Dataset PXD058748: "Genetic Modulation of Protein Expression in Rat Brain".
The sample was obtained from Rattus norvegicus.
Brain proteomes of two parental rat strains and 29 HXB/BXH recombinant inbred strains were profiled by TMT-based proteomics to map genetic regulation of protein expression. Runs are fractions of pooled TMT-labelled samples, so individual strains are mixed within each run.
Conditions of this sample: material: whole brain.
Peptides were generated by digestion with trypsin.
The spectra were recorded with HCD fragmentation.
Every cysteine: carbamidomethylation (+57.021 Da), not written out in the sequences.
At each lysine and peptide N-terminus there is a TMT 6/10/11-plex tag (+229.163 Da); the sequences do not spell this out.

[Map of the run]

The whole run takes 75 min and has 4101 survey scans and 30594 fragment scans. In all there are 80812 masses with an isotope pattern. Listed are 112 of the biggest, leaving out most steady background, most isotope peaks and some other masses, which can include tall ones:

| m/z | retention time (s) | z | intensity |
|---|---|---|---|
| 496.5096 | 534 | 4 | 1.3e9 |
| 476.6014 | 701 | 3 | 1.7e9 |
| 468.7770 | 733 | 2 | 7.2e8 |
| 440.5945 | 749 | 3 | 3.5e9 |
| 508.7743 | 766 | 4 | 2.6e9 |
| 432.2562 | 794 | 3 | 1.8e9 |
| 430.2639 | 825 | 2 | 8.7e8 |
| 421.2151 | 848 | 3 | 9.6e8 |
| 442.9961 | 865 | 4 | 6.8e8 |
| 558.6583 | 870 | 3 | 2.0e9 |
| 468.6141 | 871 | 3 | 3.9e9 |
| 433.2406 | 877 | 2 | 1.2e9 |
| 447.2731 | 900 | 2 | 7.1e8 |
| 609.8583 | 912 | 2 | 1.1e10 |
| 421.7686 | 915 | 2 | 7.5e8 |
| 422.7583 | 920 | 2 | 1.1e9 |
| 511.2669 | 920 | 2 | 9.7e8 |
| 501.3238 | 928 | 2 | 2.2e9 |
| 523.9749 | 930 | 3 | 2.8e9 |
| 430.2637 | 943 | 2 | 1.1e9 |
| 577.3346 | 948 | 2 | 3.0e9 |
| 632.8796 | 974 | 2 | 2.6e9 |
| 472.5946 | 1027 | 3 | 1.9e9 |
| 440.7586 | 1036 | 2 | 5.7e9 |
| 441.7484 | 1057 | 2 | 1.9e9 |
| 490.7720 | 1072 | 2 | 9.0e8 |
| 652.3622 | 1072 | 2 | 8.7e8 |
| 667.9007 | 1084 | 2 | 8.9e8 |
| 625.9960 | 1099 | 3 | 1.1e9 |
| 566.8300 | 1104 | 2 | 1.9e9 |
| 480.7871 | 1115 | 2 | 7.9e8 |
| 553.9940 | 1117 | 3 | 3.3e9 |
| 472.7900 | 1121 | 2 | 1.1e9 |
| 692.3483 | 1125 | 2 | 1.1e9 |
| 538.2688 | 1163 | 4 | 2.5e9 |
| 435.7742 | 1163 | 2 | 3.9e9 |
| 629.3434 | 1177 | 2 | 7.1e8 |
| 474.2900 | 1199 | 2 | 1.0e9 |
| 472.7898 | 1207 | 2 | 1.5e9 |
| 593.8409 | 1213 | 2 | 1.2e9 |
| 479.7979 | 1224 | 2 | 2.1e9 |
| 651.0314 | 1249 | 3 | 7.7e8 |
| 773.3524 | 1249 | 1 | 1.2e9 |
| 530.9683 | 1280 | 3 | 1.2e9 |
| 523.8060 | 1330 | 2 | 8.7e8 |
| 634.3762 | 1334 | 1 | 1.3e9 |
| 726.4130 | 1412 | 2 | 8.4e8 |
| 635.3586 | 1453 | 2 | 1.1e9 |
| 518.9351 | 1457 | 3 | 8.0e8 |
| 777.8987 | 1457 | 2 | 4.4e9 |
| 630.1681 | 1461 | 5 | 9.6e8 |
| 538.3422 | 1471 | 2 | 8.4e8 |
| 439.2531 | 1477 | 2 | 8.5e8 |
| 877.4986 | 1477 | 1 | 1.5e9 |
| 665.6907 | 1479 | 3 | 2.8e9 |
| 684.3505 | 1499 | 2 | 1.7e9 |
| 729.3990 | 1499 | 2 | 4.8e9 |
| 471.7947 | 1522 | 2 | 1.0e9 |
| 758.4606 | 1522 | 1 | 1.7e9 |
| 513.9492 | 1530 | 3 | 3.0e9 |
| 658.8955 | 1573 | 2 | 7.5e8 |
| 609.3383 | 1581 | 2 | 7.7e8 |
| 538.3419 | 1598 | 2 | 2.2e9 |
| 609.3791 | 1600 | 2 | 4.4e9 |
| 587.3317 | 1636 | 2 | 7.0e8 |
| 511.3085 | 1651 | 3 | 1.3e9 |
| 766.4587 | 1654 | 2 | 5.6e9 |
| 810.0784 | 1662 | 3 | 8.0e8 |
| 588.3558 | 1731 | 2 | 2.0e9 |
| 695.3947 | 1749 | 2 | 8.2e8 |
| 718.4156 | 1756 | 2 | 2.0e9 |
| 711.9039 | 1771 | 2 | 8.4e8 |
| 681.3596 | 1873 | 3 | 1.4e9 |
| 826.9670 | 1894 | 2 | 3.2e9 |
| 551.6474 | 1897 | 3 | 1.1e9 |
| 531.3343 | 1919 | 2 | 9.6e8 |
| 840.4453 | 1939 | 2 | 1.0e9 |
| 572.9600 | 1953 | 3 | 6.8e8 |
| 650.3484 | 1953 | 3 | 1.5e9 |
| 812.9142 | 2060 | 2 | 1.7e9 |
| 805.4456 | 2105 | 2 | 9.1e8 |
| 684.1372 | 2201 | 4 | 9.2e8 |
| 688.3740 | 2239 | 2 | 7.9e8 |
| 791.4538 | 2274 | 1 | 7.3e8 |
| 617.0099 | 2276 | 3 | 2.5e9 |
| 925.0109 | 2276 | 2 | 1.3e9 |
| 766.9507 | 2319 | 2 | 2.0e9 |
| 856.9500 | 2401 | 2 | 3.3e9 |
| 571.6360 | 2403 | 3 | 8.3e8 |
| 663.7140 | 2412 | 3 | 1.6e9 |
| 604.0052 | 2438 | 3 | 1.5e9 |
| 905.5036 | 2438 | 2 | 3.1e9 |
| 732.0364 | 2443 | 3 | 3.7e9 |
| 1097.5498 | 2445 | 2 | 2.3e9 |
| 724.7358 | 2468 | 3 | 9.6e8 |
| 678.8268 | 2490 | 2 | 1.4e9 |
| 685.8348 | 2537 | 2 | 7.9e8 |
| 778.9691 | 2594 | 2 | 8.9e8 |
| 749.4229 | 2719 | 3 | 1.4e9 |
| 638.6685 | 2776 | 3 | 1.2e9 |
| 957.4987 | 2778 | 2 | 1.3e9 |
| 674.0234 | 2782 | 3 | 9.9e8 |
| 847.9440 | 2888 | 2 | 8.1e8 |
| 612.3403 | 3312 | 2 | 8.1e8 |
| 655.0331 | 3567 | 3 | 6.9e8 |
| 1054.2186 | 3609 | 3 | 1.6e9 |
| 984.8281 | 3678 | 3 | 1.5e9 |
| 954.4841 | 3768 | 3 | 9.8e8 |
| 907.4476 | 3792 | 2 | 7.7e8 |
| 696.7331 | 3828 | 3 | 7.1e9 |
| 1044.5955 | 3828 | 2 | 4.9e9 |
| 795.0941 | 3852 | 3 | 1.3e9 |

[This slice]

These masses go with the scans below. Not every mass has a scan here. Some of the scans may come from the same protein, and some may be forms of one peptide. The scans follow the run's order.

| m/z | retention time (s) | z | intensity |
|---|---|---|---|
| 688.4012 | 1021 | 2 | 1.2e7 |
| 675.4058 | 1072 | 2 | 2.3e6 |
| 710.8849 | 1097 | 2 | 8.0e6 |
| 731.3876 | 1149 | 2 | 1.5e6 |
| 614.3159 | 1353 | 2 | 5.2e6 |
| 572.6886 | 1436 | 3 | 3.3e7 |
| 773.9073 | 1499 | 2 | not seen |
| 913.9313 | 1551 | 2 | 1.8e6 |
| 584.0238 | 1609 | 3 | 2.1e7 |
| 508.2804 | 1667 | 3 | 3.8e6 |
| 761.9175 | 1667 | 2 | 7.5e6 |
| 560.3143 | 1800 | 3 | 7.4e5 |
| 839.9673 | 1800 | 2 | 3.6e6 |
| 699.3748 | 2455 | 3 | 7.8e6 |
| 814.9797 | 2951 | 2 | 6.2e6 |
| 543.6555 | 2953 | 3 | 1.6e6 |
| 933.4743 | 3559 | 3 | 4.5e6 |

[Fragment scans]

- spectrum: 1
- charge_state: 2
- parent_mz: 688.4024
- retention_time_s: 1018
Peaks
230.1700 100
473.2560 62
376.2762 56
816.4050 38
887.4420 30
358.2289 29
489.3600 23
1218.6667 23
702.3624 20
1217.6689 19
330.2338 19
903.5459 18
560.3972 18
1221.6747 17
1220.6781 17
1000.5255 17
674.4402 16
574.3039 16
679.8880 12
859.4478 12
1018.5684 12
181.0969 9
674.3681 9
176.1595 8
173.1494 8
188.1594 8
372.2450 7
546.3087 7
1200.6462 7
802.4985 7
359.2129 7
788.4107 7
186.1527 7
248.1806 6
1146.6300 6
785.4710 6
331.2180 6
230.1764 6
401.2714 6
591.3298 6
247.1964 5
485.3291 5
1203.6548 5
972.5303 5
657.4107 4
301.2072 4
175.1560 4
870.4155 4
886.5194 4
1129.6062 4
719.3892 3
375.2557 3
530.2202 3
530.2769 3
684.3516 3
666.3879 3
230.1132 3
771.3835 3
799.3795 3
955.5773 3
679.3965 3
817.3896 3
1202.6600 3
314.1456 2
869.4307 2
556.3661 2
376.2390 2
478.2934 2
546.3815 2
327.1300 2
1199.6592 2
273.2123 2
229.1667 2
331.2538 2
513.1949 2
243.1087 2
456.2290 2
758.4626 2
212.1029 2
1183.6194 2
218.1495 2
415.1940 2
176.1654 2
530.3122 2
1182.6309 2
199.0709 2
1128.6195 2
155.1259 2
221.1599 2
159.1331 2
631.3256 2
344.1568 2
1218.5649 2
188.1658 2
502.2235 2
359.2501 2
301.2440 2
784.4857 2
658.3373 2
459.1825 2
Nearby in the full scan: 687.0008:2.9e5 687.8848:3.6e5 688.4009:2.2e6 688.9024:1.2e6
Match: QDTQNALK - confident, 99%
From: Trafficking protein particle complex subunit 11 (Trappc11, D3ZHI8)
What each peak is: 212.1029 [int. TQ-H2O]; 230.1132 [int. TQ]; 230.1700 [cleaved tag]; 243.1087 [int. QN]; 314.1456 [int. QNA]; 330.2338 [a(1)]; 344.1568 [int. TQN]; 358.2289 [b(1)]; 359.2501 [y(1)-NH3]; 376.2762 [y(1)]; 415.1940 [int. TQNA]; 456.2290 [b(2)-NH3]; 459.1825 [int. DTQN]; 473.2560 [b(2)]; 489.3600 [y(2)]; 546.3087 [a(3)]; 560.3972 [y(3)]; 574.3039 [b(3)]; 657.4107 [y(4)-NH3]; 674.3681 [a(4)]; 674.4402 [y(4)]; 679.3965 [parent-H2O 2+]; 679.8880 [parent-NH3 2+]; 684.3516 [b(4)-H2O]; 702.3624 [b(4)]; 785.4710 [y(5)-NH3]; 788.4107 [a(5)]; 799.3795 [b(5)-NH3]; 802.4985 [y(5)]; 816.4050 [b(5)]; 859.4478 [a(6)]; 869.4307 [b(6)-H2O]; 870.4155 [b(6)-NH3]; 886.5194 [y(6)-NH3]; 887.4420 [b(6)]; 903.5459 [y(6)]; 972.5303 [a(7)]; 1000.5255 [b(7)]; 1018.5684 [y(7)]

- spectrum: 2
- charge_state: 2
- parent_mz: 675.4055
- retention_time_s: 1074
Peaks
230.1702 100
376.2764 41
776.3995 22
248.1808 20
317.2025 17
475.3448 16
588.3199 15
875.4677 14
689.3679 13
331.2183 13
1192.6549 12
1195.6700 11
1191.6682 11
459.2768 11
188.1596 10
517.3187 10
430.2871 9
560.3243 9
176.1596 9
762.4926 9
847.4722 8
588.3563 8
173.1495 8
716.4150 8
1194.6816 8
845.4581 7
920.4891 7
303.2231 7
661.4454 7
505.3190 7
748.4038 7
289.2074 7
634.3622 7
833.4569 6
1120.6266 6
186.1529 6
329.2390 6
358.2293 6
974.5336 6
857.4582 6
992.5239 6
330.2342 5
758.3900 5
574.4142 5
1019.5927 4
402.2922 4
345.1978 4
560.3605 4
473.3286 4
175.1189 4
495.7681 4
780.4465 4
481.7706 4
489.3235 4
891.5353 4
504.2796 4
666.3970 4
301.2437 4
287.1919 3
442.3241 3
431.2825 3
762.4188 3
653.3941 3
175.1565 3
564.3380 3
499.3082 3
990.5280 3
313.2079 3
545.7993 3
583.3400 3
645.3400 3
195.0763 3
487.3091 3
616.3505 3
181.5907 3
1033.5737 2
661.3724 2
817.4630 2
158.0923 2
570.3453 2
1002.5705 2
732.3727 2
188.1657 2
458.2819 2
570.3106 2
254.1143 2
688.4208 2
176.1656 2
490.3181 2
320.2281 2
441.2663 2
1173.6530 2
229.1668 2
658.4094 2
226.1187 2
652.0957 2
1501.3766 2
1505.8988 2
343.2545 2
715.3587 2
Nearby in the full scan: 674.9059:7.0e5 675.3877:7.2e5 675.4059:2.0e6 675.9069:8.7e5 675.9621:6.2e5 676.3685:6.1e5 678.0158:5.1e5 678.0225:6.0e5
Match: TQETSVVK - confident, 99%
From: RAS p21 protein activator 4 (Rasa4, D3ZQH9)
What each peak is: 230.1702 [cleaved tag]; 303.2231 [a(1)]; 331.2183 [b(1)]; 376.2764 [y(1)]; 431.2825 [a(2)]; 441.2663 [b(2)-H2O]; 459.2768 [b(2)]; 475.3448 [y(2)]; 560.3243 [a(3)]; 570.3106 [b(3)-H2O]; 574.4142 [y(3)]; 588.3199 [b(3)]; 661.3724 [a(4)]; 661.4454 [y(4)]; 666.3970 [parent-H2O 2+]; 689.3679 [b(4)]; 748.4038 [a(5)]; 758.3900 [b(5)-H2O]; 762.4926 [y(5)]; 776.3995 [b(5)]; 847.4722 [a(6)]; 857.4582 [b(6)-H2O]; 875.4677 [b(6)]; 891.5353 [y(6)]; 974.5336 [b(7)]; 1002.5705 [y(7)-NH3]; 1019.5927 [y(7)]

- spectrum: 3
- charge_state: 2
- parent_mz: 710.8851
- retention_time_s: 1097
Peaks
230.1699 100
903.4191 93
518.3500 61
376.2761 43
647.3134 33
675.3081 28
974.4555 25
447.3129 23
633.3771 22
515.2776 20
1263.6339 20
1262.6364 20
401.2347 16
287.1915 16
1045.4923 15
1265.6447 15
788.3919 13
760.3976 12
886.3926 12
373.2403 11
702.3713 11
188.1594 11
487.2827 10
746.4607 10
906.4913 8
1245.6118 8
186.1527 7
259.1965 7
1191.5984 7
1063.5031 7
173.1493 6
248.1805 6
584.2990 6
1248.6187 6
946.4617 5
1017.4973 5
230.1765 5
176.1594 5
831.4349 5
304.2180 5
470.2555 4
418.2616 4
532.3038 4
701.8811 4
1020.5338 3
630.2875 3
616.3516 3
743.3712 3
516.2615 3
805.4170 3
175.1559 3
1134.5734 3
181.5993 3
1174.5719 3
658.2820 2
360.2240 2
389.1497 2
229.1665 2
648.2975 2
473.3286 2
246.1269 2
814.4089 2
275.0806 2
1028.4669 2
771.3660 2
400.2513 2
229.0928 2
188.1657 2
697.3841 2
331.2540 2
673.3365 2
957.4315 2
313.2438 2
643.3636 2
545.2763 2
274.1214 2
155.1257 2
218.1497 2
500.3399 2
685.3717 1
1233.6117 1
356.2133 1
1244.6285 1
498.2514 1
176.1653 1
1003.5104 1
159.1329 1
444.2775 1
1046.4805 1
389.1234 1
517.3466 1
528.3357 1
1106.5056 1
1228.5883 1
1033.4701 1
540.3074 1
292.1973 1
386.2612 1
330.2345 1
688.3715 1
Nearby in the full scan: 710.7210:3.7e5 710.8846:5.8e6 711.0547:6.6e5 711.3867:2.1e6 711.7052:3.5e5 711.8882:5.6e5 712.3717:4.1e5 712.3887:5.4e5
Match: GNNCLDAAK - confident, 99%
From: GDNF family receptor alpha-1 (Gfra1, Q62997)
What each peak is: 229.0928 [int. NN]; 230.1699 [cleaved tag]; 246.1269 [int. CL-CO]; 259.1965 [a(1)]; 274.1214 [int. CL]; 275.0806 [int. NC]; 287.1915 [b(1)]; 373.2403 [a(2)]; 376.2761 [y(1)]; 389.1234 [int. NNC]; 389.1497 [int. CLD]; 401.2347 [b(2)]; 447.3129 [y(2)]; 487.2827 [a(3)]; 498.2514 [b(3)-NH3]; 500.3399 [y(3)-H2O]; 515.2776 [b(3)]; 518.3500 [y(3)]; 616.3516 [y(4)-NH3]; 633.3771 [y(4)]; 647.3134 [a(4)]; 658.2820 [b(4)-NH3]; 675.3081 [b(4)]; 701.8811 [parent-H2O 2+]; 702.3713 [parent-NH3 2+]; 746.4607 [y(5)]; 760.3976 [a(5)]; 771.3660 [b(5)-NH3]; 788.3919 [b(5)]; 886.3926 [b(6)-NH3]; 903.4191 [b(6)]; 906.4913 [y(6)]; 946.4617 [a(7)]; 957.4315 [b(7)-NH3]; 974.4555 [b(7)]; 1003.5104 [y(7)-NH3]; 1017.4973 [a(8)]; 1020.5338 [y(7)]; 1028.4669 [b(8)-NH3]; 1045.4923 [b(8)]; 1134.5734 [y(8)]

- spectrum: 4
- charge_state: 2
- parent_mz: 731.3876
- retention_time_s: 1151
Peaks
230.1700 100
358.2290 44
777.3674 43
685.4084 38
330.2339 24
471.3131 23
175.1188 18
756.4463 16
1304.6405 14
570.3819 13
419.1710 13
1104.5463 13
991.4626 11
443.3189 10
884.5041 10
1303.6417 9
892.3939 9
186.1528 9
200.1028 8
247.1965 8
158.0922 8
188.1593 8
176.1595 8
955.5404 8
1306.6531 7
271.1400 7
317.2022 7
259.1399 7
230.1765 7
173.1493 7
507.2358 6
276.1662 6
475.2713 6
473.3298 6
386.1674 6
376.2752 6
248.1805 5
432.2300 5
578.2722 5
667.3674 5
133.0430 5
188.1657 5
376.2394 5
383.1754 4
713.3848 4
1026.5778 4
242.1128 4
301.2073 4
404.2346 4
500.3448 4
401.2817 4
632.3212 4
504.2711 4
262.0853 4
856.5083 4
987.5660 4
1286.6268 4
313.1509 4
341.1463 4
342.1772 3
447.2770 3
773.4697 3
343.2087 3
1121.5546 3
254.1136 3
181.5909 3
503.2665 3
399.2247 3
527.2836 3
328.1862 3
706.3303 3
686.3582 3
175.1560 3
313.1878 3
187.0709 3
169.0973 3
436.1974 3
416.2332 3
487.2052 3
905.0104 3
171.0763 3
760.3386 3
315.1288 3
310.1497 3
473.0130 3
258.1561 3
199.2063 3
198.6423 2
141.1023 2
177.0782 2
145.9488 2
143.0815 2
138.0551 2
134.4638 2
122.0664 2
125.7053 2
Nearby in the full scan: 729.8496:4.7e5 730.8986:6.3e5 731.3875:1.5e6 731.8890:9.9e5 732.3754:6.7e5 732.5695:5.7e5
Match: QIVDAQAACTR - confident, 99%
From: PML nuclear body scaffold (Pml, F1M589)
What each peak is: 133.0430 [imm(C(cam))]; 143.0815 [int. AA]; 158.0922 [y(1)-NH3]; 175.1188 [y(1)]; 187.0709 [int. DA]; 200.1028 [int. AQ]; 230.1700 [cleaved tag]; 258.1561 [y(2)-H2O]; 259.1399 [y(2)-NH3]; 262.0853 [int. CT]; 271.1400 [int. AQA]; 276.1662 [y(2)]; 315.1288 [int. DAQ]; 328.1862 [int. IVD]; 330.2339 [a(1)]; 342.1772 [int. AQAA]; 358.2290 [b(1)]; 386.1674 [int. DAQA]; 399.2247 [int. IVDA]; 419.1710 [y(3)-NH3]; 436.1974 [y(3)]; 443.3189 [a(2)]; 471.3131 [b(2)]; 507.2358 [y(4)]; 570.3819 [b(3)]; 578.2722 [y(5)]; 685.4084 [b(4)]; 706.3303 [y(6)]; 756.4463 [b(5)]; 760.3386 [y(7)-NH3]; 777.3674 [y(7)]; 856.5083 [a(6)]; 884.5041 [b(6)]; 892.3939 [y(8)]; 955.5404 [b(7)]; 991.4626 [y(9)]; 1026.5778 [b(8)]; 1104.5463 [y(10)]

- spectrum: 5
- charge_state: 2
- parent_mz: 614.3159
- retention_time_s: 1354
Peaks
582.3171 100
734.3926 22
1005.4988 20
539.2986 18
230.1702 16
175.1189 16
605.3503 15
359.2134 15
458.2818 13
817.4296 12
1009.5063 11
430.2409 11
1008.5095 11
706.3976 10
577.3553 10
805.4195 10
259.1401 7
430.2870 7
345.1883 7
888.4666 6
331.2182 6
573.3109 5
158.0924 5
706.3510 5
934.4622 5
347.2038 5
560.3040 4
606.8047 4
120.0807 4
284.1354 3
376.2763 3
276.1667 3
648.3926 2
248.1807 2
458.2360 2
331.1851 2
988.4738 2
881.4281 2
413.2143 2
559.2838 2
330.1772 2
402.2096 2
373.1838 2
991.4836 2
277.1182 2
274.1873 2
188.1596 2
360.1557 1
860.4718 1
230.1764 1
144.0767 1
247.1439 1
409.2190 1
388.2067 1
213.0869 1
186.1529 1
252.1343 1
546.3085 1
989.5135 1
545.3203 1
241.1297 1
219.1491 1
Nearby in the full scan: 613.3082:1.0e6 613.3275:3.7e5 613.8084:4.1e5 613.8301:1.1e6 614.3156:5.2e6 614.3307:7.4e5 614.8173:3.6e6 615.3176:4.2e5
Match: EVFEM[Oxidation]ATR - confident, 99%
From: Transforming protein RhoA (Rhoa, P61589)
What each peak is: 120.0807 [imm(F)]; 158.0924 [y(1)-NH3]; 175.1189 [y(1)]; 230.1702 [cleaved tag]; 259.1401 [y(2)-NH3]; 276.1667 [y(2)]; 330.1772 [y(3)-NH3]; 331.2182 [a(1)]; 347.2038 [y(3)]; 359.2134 [b(1)]; 430.2409 [y(4)-CH4SO]; 430.2870 [a(2)]; 458.2818 [b(2)]; 559.2838 [y(5)-CH4SO]; 577.3553 [a(3)]; 582.3171 [parent-CH4SO 2+]; 605.3503 [b(3)]; 706.3510 [y(6)-CH4SO]; 706.3976 [a(4)]; 734.3926 [b(4)]; 805.4195 [y(7)-CH4SO]; 817.4296 [b(5)-CH4SO]; 881.4281 [b(5)]; 888.4666 [b(6)-CH4SO]; 934.4622 [b(6)-H2O]; 989.5135 [b(7)-CH4SO]

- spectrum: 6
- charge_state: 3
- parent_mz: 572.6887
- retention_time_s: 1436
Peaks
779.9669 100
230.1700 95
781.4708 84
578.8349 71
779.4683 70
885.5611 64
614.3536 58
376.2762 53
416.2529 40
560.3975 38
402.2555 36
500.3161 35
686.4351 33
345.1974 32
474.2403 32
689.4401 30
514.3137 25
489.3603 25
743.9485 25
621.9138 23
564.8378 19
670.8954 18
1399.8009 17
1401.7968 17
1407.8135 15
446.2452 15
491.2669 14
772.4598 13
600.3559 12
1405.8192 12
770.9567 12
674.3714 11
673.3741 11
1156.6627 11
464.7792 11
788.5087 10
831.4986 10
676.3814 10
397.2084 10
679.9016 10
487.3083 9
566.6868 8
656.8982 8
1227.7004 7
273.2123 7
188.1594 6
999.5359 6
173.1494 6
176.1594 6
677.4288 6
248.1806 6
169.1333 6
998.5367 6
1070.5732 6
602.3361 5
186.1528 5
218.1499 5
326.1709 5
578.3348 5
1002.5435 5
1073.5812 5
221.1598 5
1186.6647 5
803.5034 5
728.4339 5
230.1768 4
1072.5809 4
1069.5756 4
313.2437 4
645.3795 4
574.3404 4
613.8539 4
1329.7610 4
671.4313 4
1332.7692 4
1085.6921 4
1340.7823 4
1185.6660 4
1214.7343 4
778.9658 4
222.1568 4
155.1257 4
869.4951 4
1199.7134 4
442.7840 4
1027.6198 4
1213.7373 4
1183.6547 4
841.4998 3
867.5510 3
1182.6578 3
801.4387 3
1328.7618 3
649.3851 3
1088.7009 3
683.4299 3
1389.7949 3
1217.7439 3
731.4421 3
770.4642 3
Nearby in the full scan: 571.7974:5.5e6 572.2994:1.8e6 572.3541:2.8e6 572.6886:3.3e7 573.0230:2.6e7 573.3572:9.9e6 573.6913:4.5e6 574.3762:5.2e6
Match: DEKPVEAIK - confident, 99%
From: DnaJ homolog subfamily C member 3 (Dnajc3, Q9R0T3)
What each peak is: 230.1700 [cleaved tag]; 326.1709 [int. PVE]; 345.1974 [b(1)]; 376.2762 [y(1)]; 397.2084 [int. PVEA]; 416.2529 [b(3) 2+]; 446.2452 [a(2)]; 464.7792 [b(4) 2+]; 474.2403 [b(2)]; 487.3083 [int. EK]; 489.3603 [y(2)]; 514.3137 [b(5) 2+]; 560.3975 [y(3)]; 566.6868 [parent-H2O 3+]; 578.8349 [b(6) 2+]; 614.3536 [b(7) 2+]; 621.9138 [y(7) 2+]; 670.8954 [b(8) 2+]; 671.4313 [y(4)-H2O]; 677.4288 [y(8)-H2O 2+]; 683.4299 [int. EKPV]; 686.4351 [y(8) 2+]; 689.4401 [y(4)]; 788.5087 [y(5)]; 803.5034 [a(3)]; 831.4986 [b(3)]; 867.5510 [y(6)-H2O]; 885.5611 [y(6)]; 1027.6198 [b(5)]; 1156.6627 [b(6)]; 1227.7004 [b(7)]; 1340.7823 [b(8)]

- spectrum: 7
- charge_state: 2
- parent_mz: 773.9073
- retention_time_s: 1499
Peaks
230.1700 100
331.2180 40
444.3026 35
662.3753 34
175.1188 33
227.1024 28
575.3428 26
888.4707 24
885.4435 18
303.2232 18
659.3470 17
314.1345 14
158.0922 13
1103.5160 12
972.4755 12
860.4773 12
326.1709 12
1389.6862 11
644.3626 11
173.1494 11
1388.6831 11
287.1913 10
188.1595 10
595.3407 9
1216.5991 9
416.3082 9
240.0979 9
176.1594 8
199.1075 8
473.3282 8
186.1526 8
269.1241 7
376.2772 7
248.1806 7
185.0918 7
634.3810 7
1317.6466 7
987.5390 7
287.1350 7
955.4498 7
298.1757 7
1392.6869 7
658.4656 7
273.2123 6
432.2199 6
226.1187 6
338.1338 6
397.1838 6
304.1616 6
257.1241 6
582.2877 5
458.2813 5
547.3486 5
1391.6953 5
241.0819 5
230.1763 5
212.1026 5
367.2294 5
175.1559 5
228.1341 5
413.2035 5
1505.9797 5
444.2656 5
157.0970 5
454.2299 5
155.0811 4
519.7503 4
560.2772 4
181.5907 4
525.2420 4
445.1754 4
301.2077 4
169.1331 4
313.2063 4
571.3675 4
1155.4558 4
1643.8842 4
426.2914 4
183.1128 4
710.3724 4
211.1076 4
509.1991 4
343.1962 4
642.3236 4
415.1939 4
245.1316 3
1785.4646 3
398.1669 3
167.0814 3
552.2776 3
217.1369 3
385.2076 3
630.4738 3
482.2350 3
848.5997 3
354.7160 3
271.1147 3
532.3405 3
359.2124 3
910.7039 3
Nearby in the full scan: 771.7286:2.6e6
Match: TLMSPEVQQER - confident, 99%
From: Alpha-mannosidase (Man2a2, D4A4J3)
What each peak is: 157.0970 [int. SP-CO]; 158.0922 [y(1)-NH3]; 167.0814 [int. SP-H2O]; 175.1188 [y(1)]; 185.0918 [int. SP]; 199.1075 [int. PE-CO]; 217.1369 [int. LM-CO]; 227.1024 [int. PE]; 228.1341 [int. VQ]; 230.1700 [cleaved tag]; 245.1316 [int. LM]; 257.1241 [int. QQ]; 287.1350 [y(2)-NH3]; 303.2232 [a(1)]; 304.1616 [y(2)]; 314.1345 [int. SPE]; 326.1709 [int. PEV]; 331.2180 [b(1)]; 413.2035 [int. SPEV]; 415.1939 [y(3)-NH3]; 416.3082 [a(2)]; 426.2914 [b(2)-H2O]; 432.2199 [y(3)]; 444.3026 [b(2)]; 445.1754 [int. MSPE]; 454.2299 [int. PEVQ]; 547.3486 [a(3)]; 560.2772 [y(4)]; 575.3428 [b(3)]; 582.2877 [int. PEVQQ]; 634.3810 [a(4)]; 642.3236 [y(5)-NH3]; 644.3626 [b(4)-H2O]; 659.3470 [y(5)]; 662.3753 [b(4)]; 860.4773 [a(6)]; 885.4435 [y(7)]; 888.4707 [b(6)]; 955.4498 [y(8)-NH3]; 972.4755 [y(8)]; 987.5390 [b(7)]; 1103.5160 [y(9)]; 1216.5991 [y(10)]

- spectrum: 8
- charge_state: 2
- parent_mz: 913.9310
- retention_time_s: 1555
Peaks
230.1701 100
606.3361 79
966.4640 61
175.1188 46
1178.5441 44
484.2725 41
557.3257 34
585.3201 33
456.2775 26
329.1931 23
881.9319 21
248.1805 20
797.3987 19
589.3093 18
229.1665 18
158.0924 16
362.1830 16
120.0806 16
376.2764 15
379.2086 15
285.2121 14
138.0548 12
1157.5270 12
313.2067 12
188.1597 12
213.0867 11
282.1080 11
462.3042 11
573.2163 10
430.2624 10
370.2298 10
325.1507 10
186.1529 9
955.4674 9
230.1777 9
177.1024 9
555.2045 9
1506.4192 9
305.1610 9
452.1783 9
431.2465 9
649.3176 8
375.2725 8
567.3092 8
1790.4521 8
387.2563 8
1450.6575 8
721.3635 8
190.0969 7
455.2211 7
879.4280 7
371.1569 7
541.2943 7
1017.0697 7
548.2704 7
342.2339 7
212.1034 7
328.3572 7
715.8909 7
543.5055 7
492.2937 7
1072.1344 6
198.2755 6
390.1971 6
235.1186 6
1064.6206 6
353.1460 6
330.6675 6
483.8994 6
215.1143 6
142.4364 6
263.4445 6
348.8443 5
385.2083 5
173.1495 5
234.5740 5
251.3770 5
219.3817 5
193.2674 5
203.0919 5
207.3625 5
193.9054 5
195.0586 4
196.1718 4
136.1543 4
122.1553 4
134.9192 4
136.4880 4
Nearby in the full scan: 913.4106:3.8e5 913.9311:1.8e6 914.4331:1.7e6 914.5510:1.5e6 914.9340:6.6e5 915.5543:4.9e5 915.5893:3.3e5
Match: M[Oxidation]GNTPDSASDNLGFR - confident, 99%
From: Inactive C-alpha-formylglycine-generating enzyme 2 (Sumf2, A6J0P7)
What each peak is: 120.0806 [imm(F)]; 158.0924 [y(1)-NH3]; 175.1188 [y(1)]; 230.1701 [cleaved tag]; 305.1610 [y(2)-NH3]; 362.1830 [y(3)-NH3]; 370.2298 [b(2)-CH4SO]; 371.1569 [int. PDSA]; 379.2086 [y(3)]; 484.2725 [b(3)-CH4SO]; 492.2937 [y(4)]; 548.2704 [b(3)]; 573.2163 [int. PDSASD]; 585.3201 [b(4)-CH4SO]; 589.3093 [y(5)-NH3]; 606.3361 [y(5)]; 649.3176 [b(4)]; 721.3635 [y(6)]; 797.3987 [b(6)-CH4SO]; 879.4280 [y(8)]; 881.9319 [parent-CH4SO 2+]; 955.4674 [b(8)-CH4SO]; 966.4640 [y(9)]; 1157.5270 [b(10)-CH4SO]; 1178.5441 [y(11)]; 1450.6575 [y(14)]

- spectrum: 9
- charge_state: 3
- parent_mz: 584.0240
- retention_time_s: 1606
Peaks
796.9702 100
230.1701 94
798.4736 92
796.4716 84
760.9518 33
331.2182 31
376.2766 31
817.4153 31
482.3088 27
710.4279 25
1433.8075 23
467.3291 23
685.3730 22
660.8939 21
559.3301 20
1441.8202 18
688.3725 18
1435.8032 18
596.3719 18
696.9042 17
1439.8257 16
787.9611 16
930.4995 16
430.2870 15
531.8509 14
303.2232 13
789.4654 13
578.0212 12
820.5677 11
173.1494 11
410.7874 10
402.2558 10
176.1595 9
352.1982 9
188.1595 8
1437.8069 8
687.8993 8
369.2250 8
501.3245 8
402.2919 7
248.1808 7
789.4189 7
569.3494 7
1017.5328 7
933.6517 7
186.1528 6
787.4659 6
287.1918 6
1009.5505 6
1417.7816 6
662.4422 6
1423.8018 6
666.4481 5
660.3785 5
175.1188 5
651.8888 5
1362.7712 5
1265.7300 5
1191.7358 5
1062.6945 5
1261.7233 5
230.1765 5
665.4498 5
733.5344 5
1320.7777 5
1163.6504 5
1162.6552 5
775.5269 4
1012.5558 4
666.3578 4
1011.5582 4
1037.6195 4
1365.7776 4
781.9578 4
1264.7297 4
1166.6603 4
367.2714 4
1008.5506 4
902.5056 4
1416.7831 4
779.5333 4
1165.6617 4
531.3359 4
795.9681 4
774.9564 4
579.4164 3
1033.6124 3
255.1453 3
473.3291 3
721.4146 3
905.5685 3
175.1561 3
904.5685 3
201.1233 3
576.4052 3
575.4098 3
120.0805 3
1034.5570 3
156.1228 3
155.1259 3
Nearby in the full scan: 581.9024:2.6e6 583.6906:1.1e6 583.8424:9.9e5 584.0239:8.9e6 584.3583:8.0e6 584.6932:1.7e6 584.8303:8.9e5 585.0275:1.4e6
Match: TVEEELSKK - confident, 99%
From: Protein phosphatase inhibitor 2 (Ppp1r2, P50411)
What each peak is: 230.1701 [cleaved tag]; 303.2232 [a(1)]; 331.2182 [b(1)]; 367.2714 [y(2) 2+]; 376.2766 [y(1)]; 402.2919 [a(2)]; 410.7874 [y(3) 2+]; 430.2870 [b(2)]; 467.3291 [y(4) 2+]; 531.3359 [a(3)]; 531.8509 [y(5) 2+]; 559.3301 [b(3)]; 578.0212 [parent-H2O 3+]; 596.3719 [y(6) 2+]; 651.8888 [y(7)-H2O 2+]; 660.3785 [a(4)]; 660.8939 [y(7) 2+]; 687.8993 [b(8) 2+]; 688.3725 [b(4)]; 710.4279 [y(8) 2+]; 733.5344 [y(2)]; 789.4189 [a(5)]; 817.4153 [b(5)]; 820.5677 [y(3)]; 902.5056 [a(6)]; 930.4995 [b(6)]; 933.6517 [y(4)]; 1017.5328 [b(7)]; 1062.6945 [y(5)]; 1191.7358 [y(6)]; 1320.7777 [y(7)]

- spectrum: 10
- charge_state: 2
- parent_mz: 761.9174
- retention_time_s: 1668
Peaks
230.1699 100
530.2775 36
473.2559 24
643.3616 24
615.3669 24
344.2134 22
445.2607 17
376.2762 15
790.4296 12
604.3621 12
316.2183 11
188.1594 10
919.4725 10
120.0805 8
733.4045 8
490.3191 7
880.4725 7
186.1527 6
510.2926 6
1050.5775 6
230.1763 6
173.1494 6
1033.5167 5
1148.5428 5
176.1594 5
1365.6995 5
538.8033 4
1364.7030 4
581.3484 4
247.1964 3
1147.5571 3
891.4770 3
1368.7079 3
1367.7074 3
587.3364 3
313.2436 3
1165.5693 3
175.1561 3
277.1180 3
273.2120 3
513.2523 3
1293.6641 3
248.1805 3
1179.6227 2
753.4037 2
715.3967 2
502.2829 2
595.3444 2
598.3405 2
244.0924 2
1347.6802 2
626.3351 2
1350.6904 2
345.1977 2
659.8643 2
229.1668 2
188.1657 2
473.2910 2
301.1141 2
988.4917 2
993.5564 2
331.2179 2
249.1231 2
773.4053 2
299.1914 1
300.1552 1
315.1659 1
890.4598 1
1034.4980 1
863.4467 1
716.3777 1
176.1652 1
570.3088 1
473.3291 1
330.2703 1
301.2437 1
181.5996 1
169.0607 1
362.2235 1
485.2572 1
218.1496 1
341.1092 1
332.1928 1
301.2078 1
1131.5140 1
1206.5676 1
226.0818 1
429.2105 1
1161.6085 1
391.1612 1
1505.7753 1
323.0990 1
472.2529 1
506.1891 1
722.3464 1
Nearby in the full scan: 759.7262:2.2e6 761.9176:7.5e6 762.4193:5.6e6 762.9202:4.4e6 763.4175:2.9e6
Match: NEGLFENNK - confident, 99%
From: MORN repeat-containing protein 4 (Morn4, Q5BJS9)
What each peak is: 120.0805 [imm(F)]; 226.0818 [int. EN-H2O]; 230.1699 [cleaved tag]; 244.0924 [int. EN]; 249.1231 [int. FE-CO]; 277.1180 [int. FE]; 300.1552 [int. EGL]; 316.2183 [a(1)]; 344.2134 [b(1)]; 376.2762 [y(1)]; 391.1612 [int. FEN]; 445.2607 [a(2)]; 473.2559 [b(2)]; 473.2910 [y(2)-NH3]; 490.3191 [y(2)]; 502.2829 [a(3)]; 513.2523 [b(3)-NH3]; 530.2775 [b(3)]; 587.3364 [y(3)-NH3]; 604.3621 [y(3)]; 615.3669 [a(4)]; 626.3351 [b(4)-NH3]; 643.3616 [b(4)]; 715.3967 [y(4)-H2O]; 716.3777 [y(4)-NH3]; 733.4045 [y(4)]; 753.4037 [parent-NH3 2+]; 773.4053 [b(5)-NH3]; 790.4296 [b(5)]; 863.4467 [y(5)-NH3]; 880.4725 [y(5)]; 891.4770 [a(6)]; 919.4725 [b(6)]; 993.5564 [y(6)]; 1033.5167 [b(7)]; 1050.5775 [y(7)]; 1147.5571 [b(8)]; 1161.6085 [y(8)-H2O]; 1179.6227 [y(8)]

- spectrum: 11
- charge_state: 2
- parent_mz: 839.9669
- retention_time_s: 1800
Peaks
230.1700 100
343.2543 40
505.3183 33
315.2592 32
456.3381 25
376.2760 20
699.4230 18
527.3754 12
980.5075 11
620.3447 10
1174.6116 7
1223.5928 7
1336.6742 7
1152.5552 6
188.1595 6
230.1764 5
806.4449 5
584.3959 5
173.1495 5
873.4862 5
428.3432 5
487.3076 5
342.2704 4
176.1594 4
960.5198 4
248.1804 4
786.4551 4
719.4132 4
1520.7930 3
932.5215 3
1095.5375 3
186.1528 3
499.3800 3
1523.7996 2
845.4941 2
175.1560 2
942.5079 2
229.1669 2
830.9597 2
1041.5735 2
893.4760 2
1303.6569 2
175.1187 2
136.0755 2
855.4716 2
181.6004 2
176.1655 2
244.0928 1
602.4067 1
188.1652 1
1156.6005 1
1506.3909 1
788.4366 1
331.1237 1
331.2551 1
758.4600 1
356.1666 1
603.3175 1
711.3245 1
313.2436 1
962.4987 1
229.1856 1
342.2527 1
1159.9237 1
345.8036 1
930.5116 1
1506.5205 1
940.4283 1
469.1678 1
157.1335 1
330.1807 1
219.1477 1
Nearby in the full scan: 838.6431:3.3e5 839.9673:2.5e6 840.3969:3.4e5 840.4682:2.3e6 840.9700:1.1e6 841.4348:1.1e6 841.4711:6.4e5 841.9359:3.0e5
Match: ILAGDSSSVDEK - confident, 99%
From: Protein unc-13 homolog C (Unc13c, Q62770)
What each peak is: 230.1700 [cleaved tag]; 244.0928 [int. AGD]; 315.2592 [a(1)]; 331.1237 [int. AGDS]; 343.2543 [b(1)]; 376.2760 [y(1)]; 428.3432 [a(2)]; 456.3381 [b(2)]; 487.3076 [y(2)-H2O]; 499.3800 [a(3)]; 505.3183 [y(2)]; 527.3754 [b(3)]; 584.3959 [b(4)]; 603.3175 [y(3)-NH3]; 620.3447 [y(3)]; 699.4230 [b(5)]; 719.4132 [y(4)]; 758.4600 [a(6)]; 786.4551 [b(6)]; 788.4366 [y(5)-H2O]; 806.4449 [y(5)]; 830.9597 [parent-H2O 2+]; 845.4941 [a(7)]; 855.4716 [b(7)-H2O]; 873.4862 [b(7)]; 893.4760 [y(6)]; 932.5215 [a(8)]; 942.5079 [b(8)-H2O]; 960.5198 [b(8)]; 962.4987 [y(7)-H2O]; 980.5075 [y(7)]; 1041.5735 [b(9)-H2O]; 1095.5375 [y(8)]; 1152.5552 [y(9)]; 1156.6005 [b(10)-H2O]; 1174.6116 [b(10)]; 1223.5928 [y(10)]; 1303.6569 [b(11)]; 1336.6742 [y(11)]

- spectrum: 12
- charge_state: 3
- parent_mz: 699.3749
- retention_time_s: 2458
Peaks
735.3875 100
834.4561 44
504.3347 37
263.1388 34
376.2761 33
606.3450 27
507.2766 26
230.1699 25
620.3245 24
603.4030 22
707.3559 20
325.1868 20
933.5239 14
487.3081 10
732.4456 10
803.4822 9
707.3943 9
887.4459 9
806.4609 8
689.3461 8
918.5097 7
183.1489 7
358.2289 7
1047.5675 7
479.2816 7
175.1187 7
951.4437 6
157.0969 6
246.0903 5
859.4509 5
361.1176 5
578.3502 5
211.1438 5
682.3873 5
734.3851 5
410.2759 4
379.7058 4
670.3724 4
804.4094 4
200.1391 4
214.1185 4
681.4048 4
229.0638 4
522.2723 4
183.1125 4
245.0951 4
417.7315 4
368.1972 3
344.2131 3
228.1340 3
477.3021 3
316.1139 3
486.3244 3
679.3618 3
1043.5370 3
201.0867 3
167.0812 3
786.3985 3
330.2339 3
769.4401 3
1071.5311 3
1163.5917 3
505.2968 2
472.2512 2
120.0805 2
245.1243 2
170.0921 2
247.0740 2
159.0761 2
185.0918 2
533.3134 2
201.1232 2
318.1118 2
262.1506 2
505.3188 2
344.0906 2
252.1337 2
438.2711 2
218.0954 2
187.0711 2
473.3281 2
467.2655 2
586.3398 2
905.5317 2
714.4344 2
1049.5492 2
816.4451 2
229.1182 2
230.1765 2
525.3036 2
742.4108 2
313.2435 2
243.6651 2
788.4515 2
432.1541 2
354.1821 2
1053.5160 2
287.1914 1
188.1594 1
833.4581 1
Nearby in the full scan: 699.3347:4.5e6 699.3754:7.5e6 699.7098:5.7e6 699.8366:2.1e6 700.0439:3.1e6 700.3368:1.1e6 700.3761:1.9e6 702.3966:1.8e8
Match: GGYVEVVNMDAEVQK - confident, 99%
From: Alanine aminotransferase 1 (Gpt, P25409)
What each peak is: 159.0761 [int. DA-CO]; 187.0711 [int. DA]; 200.1391 [int. VQ-CO]; 201.0867 [int. AE]; 201.1232 [int. VE-CO]; 214.1185 [int. VN]; 218.0954 [int. NM-CO]; 228.1340 [int. VQ]; 229.1182 [int. VE]; 230.1699 [cleaved tag]; 246.0903 [int. NM]; 247.0740 [int. MD]; 263.1388 [int. YV]; 287.1914 [b(1)]; 316.1139 [int. DAE]; 318.1118 [int. MDA]; 344.2131 [b(2)]; 361.1176 [int. NMD]; 376.2761 [y(1)]; 432.1541 [int. NMDA]; 479.2816 [a(3)]; 486.3244 [y(2)-H2O]; 487.3081 [y(2)-NH3]; 504.3347 [y(2)]; 507.2766 [b(3)]; 578.3502 [a(4)]; 603.4030 [y(3)]; 606.3450 [b(4)]; 707.3943 [a(5)]; 714.4344 [y(4)-H2O]; 732.4456 [y(4)]; 735.3875 [b(5)]; 803.4822 [y(5)]; 806.4609 [a(6)]; 816.4451 [b(6)-H2O]; 834.4561 [b(6)]; 905.5317 [a(7)]; 918.5097 [y(6)]; 933.5239 [b(7)]; 1047.5675 [b(8)]; 1049.5492 [y(7)]; 1163.5917 [y(8)]

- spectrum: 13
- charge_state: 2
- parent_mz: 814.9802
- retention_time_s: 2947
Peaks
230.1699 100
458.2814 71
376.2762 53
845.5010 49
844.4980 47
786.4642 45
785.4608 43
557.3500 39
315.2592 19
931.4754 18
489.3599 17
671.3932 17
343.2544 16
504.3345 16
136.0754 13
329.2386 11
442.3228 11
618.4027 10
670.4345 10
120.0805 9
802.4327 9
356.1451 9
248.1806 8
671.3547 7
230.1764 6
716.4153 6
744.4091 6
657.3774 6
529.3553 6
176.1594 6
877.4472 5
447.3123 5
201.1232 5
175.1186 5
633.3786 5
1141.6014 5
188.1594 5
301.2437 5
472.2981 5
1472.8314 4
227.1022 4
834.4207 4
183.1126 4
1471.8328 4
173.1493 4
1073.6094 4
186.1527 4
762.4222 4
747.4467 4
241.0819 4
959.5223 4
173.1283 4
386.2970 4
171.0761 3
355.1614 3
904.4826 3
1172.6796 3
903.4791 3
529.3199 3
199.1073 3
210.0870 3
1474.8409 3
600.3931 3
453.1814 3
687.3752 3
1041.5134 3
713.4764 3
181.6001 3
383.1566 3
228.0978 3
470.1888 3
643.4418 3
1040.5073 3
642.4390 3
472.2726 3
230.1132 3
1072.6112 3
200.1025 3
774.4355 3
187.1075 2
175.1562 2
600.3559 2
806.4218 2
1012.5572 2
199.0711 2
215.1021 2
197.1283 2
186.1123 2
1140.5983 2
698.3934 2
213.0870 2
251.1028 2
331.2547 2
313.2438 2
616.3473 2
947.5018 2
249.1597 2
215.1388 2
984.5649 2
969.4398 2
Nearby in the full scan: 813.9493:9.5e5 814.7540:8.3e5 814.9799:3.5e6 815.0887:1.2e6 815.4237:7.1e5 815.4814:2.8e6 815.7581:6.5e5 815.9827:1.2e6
Match: IDVLDPEELK - confident, 99%
From: RGD1562502 protein (RGD1562502, B2RYV5)
What each peak is: 230.1699 [cleaved tag]; 315.2592 [a(1)]; 343.2544 [b(1)]; 356.1451 [int. PEE]; 376.2762 [y(1)]; 458.2814 [b(2)]; 489.3599 [y(2)]; 529.3553 [a(3)]; 557.3500 [b(3)]; 600.3931 [y(3)-H2O]; 618.4027 [y(3)]; 642.4390 [a(4)]; 670.4345 [b(4)]; 747.4467 [y(4)]; 785.4608 [b(5)]; 844.4980 [y(5)]; 845.5010 [y(5) iso1]; 959.5223 [y(6)]; 1072.6112 [y(7)]; 1140.5983 [b(8)]

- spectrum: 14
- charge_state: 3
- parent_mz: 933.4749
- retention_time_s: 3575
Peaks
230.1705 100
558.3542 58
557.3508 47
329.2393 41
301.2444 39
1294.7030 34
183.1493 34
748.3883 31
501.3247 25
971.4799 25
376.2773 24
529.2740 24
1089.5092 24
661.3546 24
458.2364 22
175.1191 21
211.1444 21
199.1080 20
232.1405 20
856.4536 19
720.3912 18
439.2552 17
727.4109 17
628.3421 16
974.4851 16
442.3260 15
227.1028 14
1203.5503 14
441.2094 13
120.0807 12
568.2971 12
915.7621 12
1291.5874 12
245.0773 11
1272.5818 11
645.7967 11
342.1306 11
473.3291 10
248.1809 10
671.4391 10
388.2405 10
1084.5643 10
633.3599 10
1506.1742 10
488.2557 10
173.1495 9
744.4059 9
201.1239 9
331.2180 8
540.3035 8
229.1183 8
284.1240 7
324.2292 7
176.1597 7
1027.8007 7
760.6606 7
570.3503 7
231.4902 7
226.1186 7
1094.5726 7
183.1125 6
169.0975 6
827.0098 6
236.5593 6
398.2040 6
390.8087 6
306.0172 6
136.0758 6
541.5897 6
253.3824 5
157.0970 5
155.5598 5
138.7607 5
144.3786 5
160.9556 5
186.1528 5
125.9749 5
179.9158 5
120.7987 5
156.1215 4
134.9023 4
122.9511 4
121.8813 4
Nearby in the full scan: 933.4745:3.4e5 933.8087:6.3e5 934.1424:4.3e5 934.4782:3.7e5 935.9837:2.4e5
Match: TGLCSPEDNSLTPLLDEVVAPEGR - confident, 99%
From: Family with sequence similarity 171, member A2 (Fam171a2, D3ZT47)
What each peak is: 175.1191 [y(1)]; 230.1705 [cleaved tag]; 232.1405 [y(2)]; 284.1240 [int. PEG]; 324.2292 [int. PLL]; 331.2180 [b(1)]; 342.1306 [int. PED]; 388.2405 [b(2)]; 439.2552 [int. PLLD]; 441.2094 [y(4)-NH3]; 458.2364 [y(4)]; 473.3291 [a(3)]; 501.3247 [b(3)]; 529.2740 [y(5)]; 568.2971 [int. PLLDE]; 628.3421 [y(6)]; 633.3599 [a(4)]; 661.3546 [b(4)]; 720.3912 [a(5)]; 727.4109 [y(7)]; 748.3883 [b(5)]; 856.4536 [y(8)]; 971.4799 [y(9)]; 974.4851 [b(7)]; 1084.5643 [y(10)]; 1089.5092 [b(8)]; 1203.5503 [b(9)]; 1272.5818 [b(10)-H2O]; 1294.7030 [y(12)]

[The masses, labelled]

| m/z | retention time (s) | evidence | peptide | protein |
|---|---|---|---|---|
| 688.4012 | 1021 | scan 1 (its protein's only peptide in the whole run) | QDTQNALK | Trappc11 (rests on one peptide) |
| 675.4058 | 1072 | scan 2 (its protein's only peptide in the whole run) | TQETSVVK | Rasa4 (rests on one peptide) |
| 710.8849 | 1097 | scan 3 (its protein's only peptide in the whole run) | GNNCLDAAK | Gfra1 (rests on one peptide) |
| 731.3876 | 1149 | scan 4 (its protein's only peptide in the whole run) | QIVDAQAACTR | Pml (rests on one peptide) |
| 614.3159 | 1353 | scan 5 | EVFEM[Oxidation]ATR | Rhoa |
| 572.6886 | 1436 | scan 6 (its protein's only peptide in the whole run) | DEKPVEAIK | Dnajc3 (rests on one peptide) |
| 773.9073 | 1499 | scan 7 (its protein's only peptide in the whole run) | TLMSPEVQQER | Man2a2 (rests on one peptide) |
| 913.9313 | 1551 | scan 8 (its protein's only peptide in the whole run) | M[Oxidation]GNTPDSASDNLGFR | Sumf2 (rests on one peptide) |
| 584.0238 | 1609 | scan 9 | TVEEELSKK | Ppp1r2 |
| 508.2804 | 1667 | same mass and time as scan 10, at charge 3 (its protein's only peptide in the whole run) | NEGLFENNK | Morn4 (rests on one peptide) |
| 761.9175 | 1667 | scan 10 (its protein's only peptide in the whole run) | NEGLFENNK | Morn4 (rests on one peptide) |
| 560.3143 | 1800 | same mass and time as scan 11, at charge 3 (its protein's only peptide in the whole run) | ILAGDSSSVDEK | Unc13c (rests on one peptide) |
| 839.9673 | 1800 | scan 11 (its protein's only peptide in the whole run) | ILAGDSSSVDEK | Unc13c (rests on one peptide) |
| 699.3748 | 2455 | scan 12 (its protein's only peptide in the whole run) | GGYVEVVNMDAEVQK | Gpt (rests on one peptide) |
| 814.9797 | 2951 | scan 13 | IDVLDPEELK | RGD1562502 protein (B2RYV5) |
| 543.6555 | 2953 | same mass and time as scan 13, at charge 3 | IDVLDPEELK | RGD1562502 protein (B2RYV5) |
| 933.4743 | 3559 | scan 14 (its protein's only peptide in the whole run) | TGLCSPEDNSLTPLLDEVVAPEGR | Fam171a2 (rests on one peptide) |